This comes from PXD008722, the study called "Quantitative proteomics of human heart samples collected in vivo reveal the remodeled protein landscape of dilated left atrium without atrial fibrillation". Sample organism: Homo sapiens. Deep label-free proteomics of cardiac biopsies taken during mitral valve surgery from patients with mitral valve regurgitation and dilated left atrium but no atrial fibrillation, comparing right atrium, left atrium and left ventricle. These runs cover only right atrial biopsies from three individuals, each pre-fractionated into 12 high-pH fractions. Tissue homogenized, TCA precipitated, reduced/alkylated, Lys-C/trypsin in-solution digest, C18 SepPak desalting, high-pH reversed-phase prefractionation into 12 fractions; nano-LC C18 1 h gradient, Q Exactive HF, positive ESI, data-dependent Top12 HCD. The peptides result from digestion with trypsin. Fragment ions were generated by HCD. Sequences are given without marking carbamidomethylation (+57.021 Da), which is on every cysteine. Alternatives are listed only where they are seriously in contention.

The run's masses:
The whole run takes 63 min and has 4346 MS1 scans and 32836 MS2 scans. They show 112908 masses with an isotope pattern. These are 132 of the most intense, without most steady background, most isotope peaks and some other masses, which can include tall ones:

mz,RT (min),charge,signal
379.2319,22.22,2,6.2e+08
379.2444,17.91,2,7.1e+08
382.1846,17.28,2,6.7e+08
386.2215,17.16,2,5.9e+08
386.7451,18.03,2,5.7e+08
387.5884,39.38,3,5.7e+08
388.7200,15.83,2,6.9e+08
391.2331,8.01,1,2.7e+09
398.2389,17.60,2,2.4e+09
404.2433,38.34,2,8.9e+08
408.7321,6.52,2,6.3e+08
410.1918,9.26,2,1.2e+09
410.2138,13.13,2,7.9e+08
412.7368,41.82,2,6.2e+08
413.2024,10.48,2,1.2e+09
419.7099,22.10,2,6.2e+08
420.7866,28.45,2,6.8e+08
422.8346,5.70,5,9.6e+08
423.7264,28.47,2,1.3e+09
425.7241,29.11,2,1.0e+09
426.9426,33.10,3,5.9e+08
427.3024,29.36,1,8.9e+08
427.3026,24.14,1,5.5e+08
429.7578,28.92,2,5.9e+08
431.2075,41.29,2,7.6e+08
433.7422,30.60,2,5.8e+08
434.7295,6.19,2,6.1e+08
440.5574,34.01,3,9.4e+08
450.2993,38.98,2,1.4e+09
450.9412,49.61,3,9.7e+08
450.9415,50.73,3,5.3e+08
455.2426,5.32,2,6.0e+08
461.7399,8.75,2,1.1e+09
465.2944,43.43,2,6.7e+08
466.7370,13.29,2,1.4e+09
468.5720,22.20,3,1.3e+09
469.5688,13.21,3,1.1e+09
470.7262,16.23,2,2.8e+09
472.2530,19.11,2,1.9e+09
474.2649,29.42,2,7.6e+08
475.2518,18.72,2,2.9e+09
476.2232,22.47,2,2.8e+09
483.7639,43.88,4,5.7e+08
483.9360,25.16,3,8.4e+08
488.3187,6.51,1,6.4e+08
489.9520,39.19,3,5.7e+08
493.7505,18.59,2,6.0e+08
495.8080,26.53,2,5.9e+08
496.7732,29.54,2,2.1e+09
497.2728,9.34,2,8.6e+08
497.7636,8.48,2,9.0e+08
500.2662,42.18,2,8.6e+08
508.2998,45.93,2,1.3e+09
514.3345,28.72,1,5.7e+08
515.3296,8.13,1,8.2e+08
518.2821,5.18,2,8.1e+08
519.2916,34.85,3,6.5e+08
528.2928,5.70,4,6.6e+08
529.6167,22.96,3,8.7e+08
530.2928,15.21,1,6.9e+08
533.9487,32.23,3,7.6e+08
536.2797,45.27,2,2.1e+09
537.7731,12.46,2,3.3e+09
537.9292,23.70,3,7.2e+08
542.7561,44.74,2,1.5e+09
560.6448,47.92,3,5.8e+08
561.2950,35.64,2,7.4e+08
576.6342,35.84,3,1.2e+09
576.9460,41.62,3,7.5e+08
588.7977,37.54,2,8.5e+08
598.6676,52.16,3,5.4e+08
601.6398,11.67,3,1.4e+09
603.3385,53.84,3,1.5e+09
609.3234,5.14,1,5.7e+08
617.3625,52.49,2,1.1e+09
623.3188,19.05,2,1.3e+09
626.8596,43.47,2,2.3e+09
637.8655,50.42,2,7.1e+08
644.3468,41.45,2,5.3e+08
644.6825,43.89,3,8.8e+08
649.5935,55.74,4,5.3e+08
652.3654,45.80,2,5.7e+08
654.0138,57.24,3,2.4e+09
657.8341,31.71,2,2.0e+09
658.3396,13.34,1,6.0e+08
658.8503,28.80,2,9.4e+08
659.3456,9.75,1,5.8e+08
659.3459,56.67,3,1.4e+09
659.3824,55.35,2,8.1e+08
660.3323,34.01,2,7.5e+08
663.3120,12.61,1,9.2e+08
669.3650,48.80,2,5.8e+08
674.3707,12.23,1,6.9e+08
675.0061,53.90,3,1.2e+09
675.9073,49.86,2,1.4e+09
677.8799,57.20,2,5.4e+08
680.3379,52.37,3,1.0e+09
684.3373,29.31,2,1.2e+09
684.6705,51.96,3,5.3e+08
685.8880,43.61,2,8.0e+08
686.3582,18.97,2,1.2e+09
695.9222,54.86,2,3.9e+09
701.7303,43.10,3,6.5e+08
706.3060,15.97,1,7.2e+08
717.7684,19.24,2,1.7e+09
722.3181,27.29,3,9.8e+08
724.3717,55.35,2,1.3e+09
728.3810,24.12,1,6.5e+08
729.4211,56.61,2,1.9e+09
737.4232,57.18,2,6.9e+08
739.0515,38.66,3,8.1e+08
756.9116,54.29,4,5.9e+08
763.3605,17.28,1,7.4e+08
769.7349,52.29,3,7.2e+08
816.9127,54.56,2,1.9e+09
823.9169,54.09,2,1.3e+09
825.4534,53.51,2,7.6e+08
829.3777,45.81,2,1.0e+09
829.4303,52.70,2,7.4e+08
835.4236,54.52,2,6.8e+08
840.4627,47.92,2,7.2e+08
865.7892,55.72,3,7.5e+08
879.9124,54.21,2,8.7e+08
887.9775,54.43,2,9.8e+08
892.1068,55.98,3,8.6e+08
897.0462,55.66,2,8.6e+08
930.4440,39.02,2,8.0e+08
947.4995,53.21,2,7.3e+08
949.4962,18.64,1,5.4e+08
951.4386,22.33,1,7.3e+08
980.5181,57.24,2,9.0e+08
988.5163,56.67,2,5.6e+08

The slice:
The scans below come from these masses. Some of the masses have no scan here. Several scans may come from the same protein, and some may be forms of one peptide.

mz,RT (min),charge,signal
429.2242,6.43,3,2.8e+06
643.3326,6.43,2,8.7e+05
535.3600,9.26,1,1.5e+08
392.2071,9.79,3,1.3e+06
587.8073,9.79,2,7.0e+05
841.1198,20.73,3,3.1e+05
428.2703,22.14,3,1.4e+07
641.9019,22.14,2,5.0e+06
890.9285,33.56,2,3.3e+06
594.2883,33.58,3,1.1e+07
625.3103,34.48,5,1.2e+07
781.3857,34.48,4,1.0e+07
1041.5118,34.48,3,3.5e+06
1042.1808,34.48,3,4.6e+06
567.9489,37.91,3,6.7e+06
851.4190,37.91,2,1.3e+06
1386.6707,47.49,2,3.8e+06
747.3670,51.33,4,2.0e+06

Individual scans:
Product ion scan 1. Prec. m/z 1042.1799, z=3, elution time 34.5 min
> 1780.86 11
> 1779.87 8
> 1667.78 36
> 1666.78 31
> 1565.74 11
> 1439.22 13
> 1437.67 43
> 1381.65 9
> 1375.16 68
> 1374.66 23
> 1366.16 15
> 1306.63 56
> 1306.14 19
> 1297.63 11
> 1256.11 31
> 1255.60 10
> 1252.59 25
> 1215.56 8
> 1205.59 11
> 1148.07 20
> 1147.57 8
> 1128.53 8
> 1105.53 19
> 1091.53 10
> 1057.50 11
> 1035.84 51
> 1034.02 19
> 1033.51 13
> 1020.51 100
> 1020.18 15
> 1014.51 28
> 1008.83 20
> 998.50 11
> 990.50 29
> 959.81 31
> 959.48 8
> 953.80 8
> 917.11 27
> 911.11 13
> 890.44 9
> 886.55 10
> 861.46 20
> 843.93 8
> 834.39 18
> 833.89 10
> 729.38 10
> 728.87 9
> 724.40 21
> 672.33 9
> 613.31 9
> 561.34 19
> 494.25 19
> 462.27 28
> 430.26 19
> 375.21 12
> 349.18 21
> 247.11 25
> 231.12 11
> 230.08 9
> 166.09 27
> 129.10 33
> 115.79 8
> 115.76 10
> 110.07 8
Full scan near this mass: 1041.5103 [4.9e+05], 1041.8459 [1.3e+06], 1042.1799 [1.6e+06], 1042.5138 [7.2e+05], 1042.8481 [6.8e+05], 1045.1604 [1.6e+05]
Candidates:
* VM[+15.9949]KHTTDLDASKITQGQFDEHYVLSSR at M+2, confident
Fragment matches:
110.07  Imm-H
247.11  b2+
349.18  y3+
375.21  b3+
462.27  y4+
494.25  b4-H2O+
561.34  y5+
613.31  b5+
672.33  b12++
724.40  y6+
728.87  b13++
729.38  b13++ isotope
833.89  y14++
834.39  y14++ isotope
861.46  y7+
890.44  y15++
959.48  y25+++
959.81  y25+++ isotope
990.50  y8+
1020.18  precursor-CH4SO+++
1020.51  precursor-CH4SO+++ isotope
1033.51  y18++
1034.02  y18++ isotope
1035.84  precursor-NH3+++
1057.50  b9+
1105.53  y9+
1128.53  b10+
1147.57  y20++
1148.07  y20++ isotope
1215.56  b11+
1252.59  y10+
1255.60  y22++
1256.11  y22++ isotope
1297.63  y23-NH3++
1306.14  y23++
1306.63  y23++ isotope
1366.16  y24-NH3++
1374.66  y24++
1375.16  y24++ isotope
1437.67  y12+
1565.74  y13+
1666.78  y14+
1667.78  y14+ isotope
1779.87  y15+
1780.86  y15+ isotope

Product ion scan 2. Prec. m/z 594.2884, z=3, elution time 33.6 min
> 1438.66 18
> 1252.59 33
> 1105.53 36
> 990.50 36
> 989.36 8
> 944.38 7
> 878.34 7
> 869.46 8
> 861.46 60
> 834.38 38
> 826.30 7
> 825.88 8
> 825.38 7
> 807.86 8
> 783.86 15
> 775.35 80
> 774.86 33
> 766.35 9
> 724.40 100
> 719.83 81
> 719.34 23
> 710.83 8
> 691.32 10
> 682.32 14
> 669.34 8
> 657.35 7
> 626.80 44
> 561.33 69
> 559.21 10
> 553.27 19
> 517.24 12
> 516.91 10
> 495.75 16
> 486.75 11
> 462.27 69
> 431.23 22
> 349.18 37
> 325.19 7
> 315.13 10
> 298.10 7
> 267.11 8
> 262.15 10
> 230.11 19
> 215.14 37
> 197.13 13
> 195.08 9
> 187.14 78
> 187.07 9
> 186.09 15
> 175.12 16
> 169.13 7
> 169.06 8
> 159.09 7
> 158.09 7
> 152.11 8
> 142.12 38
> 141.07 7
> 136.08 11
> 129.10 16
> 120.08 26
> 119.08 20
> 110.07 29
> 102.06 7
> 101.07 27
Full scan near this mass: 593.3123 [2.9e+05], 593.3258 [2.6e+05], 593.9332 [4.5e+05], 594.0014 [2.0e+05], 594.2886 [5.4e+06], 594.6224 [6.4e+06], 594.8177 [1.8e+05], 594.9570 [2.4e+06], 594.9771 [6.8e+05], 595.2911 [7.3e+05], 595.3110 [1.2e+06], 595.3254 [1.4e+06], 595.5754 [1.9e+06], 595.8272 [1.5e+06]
Candidates:
* ITQGQ[+0.9840]FDEHYVLSSR, confident
Fragment matches:
101.07  Imm-Q
102.06  Imm-E
110.07  Imm-H
120.08  Imm-F
136.08  Imm-Y
158.09  y1-NH3+
175.12  y1+
186.09  internal QG
187.07  internal GQ[+0.9840]
187.14  a2+
197.13  b2-H2O+
215.14  b2+
230.11  internal TQ
262.15  y2+
267.11  internal EH
315.13  internal QGQ[+0.9840]
325.19  b3-H2O+
349.18  y3+
431.23  y7++
462.27  y4+
486.75  y8-H2O++
495.75  y8++
553.27  y9++
561.33  y5+
626.80  y10++
682.32  y11-H2O++
691.32  y11++
710.83  y12-H2O++
719.83  y12++
724.40  y6+
774.86  y13-H2O++
775.35  y13-NH3++
783.86  y13++
825.38  y14-H2O++
825.88  y14-H2O++ isotope
834.38  y14++
861.46  y7+
990.50  y8+
1105.53  y9+
1252.59  y10+
1438.66  y12+

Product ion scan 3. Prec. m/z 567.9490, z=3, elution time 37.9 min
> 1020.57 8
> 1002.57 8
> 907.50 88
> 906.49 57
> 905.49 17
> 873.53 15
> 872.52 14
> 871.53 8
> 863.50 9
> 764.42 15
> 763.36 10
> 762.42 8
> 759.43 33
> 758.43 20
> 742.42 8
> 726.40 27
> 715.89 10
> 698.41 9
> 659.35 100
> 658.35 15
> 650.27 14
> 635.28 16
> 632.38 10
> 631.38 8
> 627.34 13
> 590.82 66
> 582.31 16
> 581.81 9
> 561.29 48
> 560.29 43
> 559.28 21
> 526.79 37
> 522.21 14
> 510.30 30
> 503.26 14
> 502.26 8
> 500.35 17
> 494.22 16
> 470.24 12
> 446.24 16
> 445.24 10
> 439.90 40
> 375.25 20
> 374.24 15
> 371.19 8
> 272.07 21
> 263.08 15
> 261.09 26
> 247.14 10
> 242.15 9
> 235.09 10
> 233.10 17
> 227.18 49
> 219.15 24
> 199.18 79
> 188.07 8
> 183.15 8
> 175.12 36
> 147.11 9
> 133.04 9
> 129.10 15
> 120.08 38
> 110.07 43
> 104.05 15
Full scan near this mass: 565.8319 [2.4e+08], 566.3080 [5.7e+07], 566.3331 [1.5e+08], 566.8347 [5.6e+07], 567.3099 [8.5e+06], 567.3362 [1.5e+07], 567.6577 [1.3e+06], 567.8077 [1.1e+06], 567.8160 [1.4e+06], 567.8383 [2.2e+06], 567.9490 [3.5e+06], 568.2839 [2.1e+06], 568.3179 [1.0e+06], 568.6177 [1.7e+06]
Candidates:
* [-17.0265]-QCIHQLCFTSLRR, confident
Fragment matches:
110.07  Imm-H
120.08  Imm-F
133.04  Imm-C(cam)
175.12  y1+
272.07  b2+
439.90  y10+++
470.24  y7++
494.22  a4+
522.21  b4+
526.79  y8++
581.81  y9-H2O++
582.31  y9-NH3++
590.82  y9++
632.38  y5+
650.27  b5+
659.35  y10++
715.89  y11++
762.42  y6-NH3+
763.36  b6+

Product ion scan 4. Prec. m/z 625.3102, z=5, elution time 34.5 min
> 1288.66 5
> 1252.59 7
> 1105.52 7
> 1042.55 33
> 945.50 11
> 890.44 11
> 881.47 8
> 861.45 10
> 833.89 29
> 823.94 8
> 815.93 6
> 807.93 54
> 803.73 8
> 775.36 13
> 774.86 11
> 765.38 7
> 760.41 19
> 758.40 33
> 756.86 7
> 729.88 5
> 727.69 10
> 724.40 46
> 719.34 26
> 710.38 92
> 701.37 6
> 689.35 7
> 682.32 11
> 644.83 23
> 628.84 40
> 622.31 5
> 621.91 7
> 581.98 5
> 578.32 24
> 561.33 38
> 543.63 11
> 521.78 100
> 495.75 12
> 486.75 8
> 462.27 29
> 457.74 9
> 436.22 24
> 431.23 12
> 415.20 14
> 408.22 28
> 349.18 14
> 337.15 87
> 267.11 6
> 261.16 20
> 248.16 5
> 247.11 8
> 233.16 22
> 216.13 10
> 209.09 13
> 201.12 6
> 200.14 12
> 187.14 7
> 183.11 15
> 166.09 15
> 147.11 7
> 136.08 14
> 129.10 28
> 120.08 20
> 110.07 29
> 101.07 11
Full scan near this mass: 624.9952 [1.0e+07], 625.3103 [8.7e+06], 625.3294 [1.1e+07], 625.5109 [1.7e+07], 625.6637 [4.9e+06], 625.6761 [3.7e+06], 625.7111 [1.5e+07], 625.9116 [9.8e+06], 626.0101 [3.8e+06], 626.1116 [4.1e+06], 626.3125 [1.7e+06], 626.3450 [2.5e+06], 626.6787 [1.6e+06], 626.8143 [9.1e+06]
Compared with scan 2, this peptide measures about 1341.67 Da heavier. Recurring here: scan 2's y4+, y5+, y6+, y7+, y7++, y8++, y9+ and y10+.
Candidates:
* VM[+15.9949]KHTTDLDASKITQGQFDEHYVLSSR, confident
Fragment matches:
101.07  Imm-Q
110.07  Imm-H
120.08  Imm-F
136.08  Imm-Y
183.11  b2-CH4SO+
247.11  b2+
349.18  y3+
415.20  b7++
431.23  y7++
462.27  y4+
486.75  y8-H2O++
495.75  y8++
561.33  y5+
621.91  precursor-NH3^5
682.32  y11-NH3++
689.35  y18+++
719.34  y12++
724.40  y6+
727.69  y19+++
765.38  y20+++
774.86  y13-NH3++
775.36  y13-NH3++ isotope
803.73  y21+++
833.89  y14++
861.45  y7+
890.44  y15++
1105.52  y9+
1252.59  y10+

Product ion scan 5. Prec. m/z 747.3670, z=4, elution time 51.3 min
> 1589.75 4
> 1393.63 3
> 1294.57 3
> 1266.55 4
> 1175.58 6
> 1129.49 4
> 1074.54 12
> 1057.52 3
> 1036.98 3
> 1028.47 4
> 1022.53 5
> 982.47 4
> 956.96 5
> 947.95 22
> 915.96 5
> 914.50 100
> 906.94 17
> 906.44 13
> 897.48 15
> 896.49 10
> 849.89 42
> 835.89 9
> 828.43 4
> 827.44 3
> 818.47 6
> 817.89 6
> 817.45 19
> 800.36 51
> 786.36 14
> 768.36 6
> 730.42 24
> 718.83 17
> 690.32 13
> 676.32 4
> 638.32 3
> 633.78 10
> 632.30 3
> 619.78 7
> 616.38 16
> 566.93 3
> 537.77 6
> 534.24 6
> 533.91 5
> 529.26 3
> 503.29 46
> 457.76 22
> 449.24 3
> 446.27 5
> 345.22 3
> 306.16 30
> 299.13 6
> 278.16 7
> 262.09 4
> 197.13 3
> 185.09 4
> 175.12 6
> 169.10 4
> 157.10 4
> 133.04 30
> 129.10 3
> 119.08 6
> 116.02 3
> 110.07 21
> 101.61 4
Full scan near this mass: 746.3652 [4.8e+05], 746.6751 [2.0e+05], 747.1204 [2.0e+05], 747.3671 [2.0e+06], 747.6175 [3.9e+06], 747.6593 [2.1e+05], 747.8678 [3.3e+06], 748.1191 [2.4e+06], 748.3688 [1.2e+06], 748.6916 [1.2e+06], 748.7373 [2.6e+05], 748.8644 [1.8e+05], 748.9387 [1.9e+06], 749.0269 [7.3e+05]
Candidates:
* GWEFM[+15.9949]WNERLGYILTCPSNLGTGLR, probable
Fragment matches:
133.04  Imm-C(cam)
157.10  internal PS-CO
175.12  y1+
185.09  internal PS
262.09  internal TC
299.13  internal PSN
345.22  y3+
446.27  y4+
449.24  y9-NH3++
457.76  y9++
503.29  y5+
529.26  y10-NH3++
537.77  y10++
616.38  y6+
730.42  y7+
817.45  y8+
849.89  b13++
896.49  y9-H2O+
897.48  y9-NH3+
906.44  b14++
906.94  b14++ isotope
914.50  y9+
947.95  b15-H2O++
956.96  b15++
1036.98  b16++
1057.52  y10-NH3+
1074.54  y10+
1175.58  y11+

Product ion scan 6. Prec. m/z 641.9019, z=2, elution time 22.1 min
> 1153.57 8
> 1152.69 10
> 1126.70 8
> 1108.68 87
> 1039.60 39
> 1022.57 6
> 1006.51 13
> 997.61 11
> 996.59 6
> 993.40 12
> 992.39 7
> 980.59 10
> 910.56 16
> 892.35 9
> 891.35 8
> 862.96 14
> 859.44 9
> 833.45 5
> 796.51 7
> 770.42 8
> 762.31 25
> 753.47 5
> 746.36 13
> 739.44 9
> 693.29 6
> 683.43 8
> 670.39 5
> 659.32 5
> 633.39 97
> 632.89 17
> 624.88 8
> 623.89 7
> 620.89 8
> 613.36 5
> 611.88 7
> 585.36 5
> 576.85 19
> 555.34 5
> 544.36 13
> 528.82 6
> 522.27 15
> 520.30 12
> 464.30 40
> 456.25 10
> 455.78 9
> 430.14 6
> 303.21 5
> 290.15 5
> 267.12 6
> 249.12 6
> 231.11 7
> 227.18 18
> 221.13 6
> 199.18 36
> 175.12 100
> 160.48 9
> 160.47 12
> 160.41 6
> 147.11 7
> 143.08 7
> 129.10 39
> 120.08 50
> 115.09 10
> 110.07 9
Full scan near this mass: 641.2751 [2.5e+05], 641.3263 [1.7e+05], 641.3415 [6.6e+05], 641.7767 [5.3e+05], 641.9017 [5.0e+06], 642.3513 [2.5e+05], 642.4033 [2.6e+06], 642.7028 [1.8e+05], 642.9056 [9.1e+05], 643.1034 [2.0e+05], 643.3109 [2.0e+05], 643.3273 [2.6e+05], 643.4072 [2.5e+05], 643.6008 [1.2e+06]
Candidates:
* ILENLRLQKR, confident
Fragment matches:
175.12  y1+
199.18  a2+
227.18  b2+
303.21  y2+
455.78  y7-NH3++
464.30  y7++
520.30  y8-NH3++
528.82  y8++
544.36  y4+
576.85  y9-NH3++
585.36  y9++
632.89  precursor-H2O++
633.39  precursor-NH3++
683.43  y5-NH3+
739.44  b6+
796.51  y6-NH3+
910.56  y7-NH3+
980.59  b8+
1039.60  y8-NH3+
1108.68  b9+
1152.69  y9-NH3+

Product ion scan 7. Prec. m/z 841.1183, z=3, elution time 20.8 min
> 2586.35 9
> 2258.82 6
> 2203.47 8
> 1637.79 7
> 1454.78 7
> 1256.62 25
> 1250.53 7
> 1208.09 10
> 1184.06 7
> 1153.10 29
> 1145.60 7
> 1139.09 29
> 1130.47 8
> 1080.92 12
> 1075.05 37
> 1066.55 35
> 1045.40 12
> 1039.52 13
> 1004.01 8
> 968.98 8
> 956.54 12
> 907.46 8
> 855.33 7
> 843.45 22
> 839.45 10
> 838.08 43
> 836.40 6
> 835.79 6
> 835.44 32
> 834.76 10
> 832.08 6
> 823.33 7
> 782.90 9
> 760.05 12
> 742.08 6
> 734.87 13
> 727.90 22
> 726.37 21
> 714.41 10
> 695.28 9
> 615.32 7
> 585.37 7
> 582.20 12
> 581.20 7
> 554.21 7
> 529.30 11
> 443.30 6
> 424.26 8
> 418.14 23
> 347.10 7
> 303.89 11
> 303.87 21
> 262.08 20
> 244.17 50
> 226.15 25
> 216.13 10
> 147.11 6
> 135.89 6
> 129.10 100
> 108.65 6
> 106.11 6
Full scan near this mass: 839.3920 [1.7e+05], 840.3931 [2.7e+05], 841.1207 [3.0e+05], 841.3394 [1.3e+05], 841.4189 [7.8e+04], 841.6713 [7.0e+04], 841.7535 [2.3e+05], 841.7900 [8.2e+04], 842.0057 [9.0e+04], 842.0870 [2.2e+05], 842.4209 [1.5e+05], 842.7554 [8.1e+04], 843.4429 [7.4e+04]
Candidates:
* SKGEGRPPEKPSSNLLEEAAAKPK at M+1, confident
Fragment matches:
129.10  y1-H2O+
147.11  y1+
216.13  b2+
226.15  y2-H2O+
244.17  y2+
443.30  y4+
585.37  y6+
615.32  b6+
714.41  y7+
726.37  b14++
727.90  y14++
782.90  b15++
839.45  b16++
843.45  y8+
956.54  y9+
1004.01  b19++
1039.52  b20++
1066.55  b10+
1075.05  b21++
1139.09  b22++
1145.60  b11-H2O+
1153.10  y22++
1454.78  y14+

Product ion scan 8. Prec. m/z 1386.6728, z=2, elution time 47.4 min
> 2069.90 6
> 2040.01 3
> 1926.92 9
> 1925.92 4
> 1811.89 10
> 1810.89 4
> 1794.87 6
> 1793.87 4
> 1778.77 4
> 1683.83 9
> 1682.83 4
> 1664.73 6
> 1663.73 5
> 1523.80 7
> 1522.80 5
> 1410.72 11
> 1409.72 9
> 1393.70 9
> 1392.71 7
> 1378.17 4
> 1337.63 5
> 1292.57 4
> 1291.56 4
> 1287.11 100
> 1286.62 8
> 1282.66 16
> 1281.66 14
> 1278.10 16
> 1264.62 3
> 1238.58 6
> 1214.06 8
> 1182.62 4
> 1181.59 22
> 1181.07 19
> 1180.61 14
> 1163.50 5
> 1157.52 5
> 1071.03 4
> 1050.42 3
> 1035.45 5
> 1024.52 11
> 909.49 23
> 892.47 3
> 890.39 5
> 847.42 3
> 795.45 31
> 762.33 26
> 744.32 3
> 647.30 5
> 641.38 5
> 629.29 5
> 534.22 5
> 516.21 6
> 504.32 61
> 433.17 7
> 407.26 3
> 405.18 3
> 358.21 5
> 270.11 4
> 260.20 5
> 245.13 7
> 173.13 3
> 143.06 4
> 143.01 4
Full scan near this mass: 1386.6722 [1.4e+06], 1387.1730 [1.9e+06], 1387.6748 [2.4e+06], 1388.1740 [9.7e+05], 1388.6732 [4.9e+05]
Candidates:
* VTPN[+0.9840]GYTLDQCIQTGVDNPGHPFIK, possible
* VTPNGYTLDQ[+0.9840]CIQTGVDNPGHPFIK, unlikely
These differ only in where the modification sits.
Fragment matches, assuming the first:
173.13  a2+
260.20  y2+
270.11  internal PN[+0.9840]G
358.21  internal PFI
407.26  y3+
433.17  internal PN[+0.9840]GY
504.32  y4+
534.22  internal PN[+0.9840]GYT
641.38  y5+
647.30  internal PN[+0.9840]GYTL
795.45  y7+
847.42  b8+
892.47  y8-NH3+
909.49  y8+
1024.52  y9+
1180.61  y11+
1278.10  y23-NH3++
1281.66  y12+
1282.66  y12+ isotope
1286.62  y23++
1378.17  precursor-NH3++
1409.72  y13+
1410.72  y13+ isotope
1522.80  y14+
1523.80  y14+ isotope
1682.83  y15+
1793.87  y16-NH3+
1794.87  y16-NH3+ isotope
1810.89  y16+
1925.92  y17+
1926.92  y17+ isotope

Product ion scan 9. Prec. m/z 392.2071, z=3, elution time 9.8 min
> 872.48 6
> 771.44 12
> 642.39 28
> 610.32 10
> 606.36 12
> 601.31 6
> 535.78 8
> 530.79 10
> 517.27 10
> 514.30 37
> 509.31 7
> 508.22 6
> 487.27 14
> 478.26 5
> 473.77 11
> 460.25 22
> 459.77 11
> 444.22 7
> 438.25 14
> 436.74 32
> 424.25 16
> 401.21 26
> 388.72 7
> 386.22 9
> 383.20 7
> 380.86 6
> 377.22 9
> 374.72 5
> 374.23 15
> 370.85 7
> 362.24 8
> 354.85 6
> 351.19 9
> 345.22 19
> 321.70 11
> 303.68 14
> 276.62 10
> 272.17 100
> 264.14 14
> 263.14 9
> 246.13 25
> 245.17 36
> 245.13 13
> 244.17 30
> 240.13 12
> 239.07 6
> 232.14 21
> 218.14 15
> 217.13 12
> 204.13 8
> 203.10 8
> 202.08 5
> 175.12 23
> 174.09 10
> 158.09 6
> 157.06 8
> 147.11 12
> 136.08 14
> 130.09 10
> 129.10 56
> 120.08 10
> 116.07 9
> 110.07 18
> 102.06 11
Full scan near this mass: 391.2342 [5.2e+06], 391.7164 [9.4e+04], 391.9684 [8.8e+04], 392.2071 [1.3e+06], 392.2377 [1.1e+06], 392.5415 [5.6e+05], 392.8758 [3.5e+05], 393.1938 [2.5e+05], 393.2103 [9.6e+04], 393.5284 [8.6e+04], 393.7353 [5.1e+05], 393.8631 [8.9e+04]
Candidates:
* NSTTEKIEPR, confident
Fragment matches:
102.06  Imm-E
158.09  y1-NH3+
174.09  a2+
175.12  y1+
202.08  b2+
272.17  y2+
321.70  y5++
377.22  y6-H2O++
383.20  y3-H2O+
386.22  y6++
401.21  y3+
436.74  y7++
478.26  y8-H2O++
487.27  y8++
514.30  y4+
530.79  y9++
642.39  y5+
771.44  y6+
872.48  y7+

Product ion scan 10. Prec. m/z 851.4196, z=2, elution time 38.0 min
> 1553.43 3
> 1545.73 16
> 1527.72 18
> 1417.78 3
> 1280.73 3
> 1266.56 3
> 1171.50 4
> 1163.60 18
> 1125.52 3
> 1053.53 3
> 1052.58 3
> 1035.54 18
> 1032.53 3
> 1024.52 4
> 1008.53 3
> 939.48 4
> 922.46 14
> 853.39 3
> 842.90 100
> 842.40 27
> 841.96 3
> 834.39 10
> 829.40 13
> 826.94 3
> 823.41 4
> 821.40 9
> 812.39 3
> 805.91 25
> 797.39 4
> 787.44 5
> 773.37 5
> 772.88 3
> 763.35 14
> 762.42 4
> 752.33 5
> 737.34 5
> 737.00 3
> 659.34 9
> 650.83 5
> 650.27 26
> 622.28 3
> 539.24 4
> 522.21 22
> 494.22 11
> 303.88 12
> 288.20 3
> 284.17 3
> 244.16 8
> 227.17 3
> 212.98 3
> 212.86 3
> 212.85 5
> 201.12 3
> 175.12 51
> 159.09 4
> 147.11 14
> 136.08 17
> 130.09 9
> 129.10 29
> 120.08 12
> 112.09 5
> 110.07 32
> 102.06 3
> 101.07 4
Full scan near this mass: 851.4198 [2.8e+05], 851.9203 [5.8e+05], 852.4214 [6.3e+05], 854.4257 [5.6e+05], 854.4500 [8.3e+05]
Same neutral mass as scan 3, at another charge and at about the same time. Shared peaks include scan 3's b4+, b5+, b6+, y1+ and y10++.
Candidates:
* [-17.0265]-QCIHQLCFTSLRR, confident
Fragment matches:
101.07  Imm-Q
110.07  Imm-H
112.09  Imm-R-NH3
120.08  Imm-F
175.12  y1+
201.12  internal SL
494.22  a4+
522.21  b4+
539.24  internal CIHQ
622.28  a5+
650.27  b5+
650.83  y10-NH3++
659.34  y10++
762.42  y6-NH3+
763.35  b6+
842.40  precursor-H2O++
842.90  precursor-NH3++
922.46  y7-NH3+
939.48  y7+
1035.54  y8-NH3+
1052.58  y8+
1163.60  y9-NH3+
1171.50  b9+
1527.72  b12+

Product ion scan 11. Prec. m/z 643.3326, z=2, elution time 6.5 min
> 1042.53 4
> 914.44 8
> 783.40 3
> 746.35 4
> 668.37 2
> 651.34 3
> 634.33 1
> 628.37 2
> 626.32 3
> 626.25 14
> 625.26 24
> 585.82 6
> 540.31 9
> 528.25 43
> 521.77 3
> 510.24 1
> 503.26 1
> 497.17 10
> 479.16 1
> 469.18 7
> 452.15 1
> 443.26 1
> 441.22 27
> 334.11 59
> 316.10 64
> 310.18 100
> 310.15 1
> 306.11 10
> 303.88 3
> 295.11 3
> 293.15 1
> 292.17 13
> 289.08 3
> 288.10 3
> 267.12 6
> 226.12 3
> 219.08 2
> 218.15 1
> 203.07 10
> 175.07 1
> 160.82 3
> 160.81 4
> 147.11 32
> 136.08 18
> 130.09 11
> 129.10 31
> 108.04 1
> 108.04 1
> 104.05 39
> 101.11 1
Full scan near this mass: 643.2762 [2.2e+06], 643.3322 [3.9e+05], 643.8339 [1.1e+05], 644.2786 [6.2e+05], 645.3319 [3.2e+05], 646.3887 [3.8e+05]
Candidates:
* DKKMDQPPQAK, confident
Fragment matches:
101.11  Imm-K
104.05  Imm-M
129.10  y1-H2O+
130.09  y1-NH3+
147.11  y1+
218.15  y2+
226.12  b2-H2O+
443.26  y4+
503.26  b4+
521.77  y9++
540.31  y5+
585.82  y10++
634.33  precursor-H2O++
651.34  y6-NH3+
668.37  y6+
746.35  b6+
783.40  y7+
914.44  y8+
1042.53  y9+

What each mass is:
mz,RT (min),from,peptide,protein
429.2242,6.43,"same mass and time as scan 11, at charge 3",DKKMDQPPQAK,HSPA4
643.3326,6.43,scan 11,DKKMDQPPQAK,HSPA4
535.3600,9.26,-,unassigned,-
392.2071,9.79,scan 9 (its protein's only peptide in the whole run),NSTTEKIEPR,COG4 (rests on one peptide)
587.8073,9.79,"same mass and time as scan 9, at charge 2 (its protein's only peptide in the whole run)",NSTTEKIEPR,COG4 (rests on one peptide)
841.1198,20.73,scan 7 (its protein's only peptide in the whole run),SKGEGRPPEKPSSNLLEEAAAKPK at M+1,MICAL3 (rests on one peptide)
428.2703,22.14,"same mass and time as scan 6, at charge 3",ILENLRLQKR,CKMT2 (or a close relative)
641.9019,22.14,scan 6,ILENLRLQKR,CKMT2 (or a close relative)
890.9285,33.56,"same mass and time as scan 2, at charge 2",ITQGQ[+0.9840]FDEHYVLSSR,CKMT2
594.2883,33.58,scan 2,ITQGQ[+0.9840]FDEHYVLSSR,CKMT2
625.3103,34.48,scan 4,VM[+15.9949]KHTTDLDASKITQGQFDEHYVLSSR,CKMT2
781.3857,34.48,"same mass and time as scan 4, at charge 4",VM[+15.9949]KHTTDLDASKITQGQFDEHYVLSSR,CKMT2
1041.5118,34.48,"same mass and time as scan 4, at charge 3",VM[+15.9949]KHTTDLDASKITQGQFDEHYVLSSR,CKMT2
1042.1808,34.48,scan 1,VM[+15.9949]KHTTDLDASKITQGQFDEHYVLSSR at M+2,CKMT2
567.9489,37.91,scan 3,[-17.0265]-QCIHQLCFTSLRR,MFAP5
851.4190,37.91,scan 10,[-17.0265]-QCIHQLCFTSLRR,MFAP5
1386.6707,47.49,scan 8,VTPN[+0.9840]GYTLDQCIQTGVDNPGHPFIK (only a guess),"CKMT2, if the peptide is right"
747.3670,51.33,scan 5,GWEFM[+15.9949]WNERLGYILTCPSNLGTGLR,CKMT2 (or a close relative)

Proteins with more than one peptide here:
- Scans 1, 2, 4, 5 and 6: 4 peptides of Creatine kinase S-type, mitochondrial (CKMT2, P17540). These scans cover residues 138-164, 302-326 and 345-354 of its 419 residues. 2 of the peptides could also come from a close relative. Scan 8 may belong here too.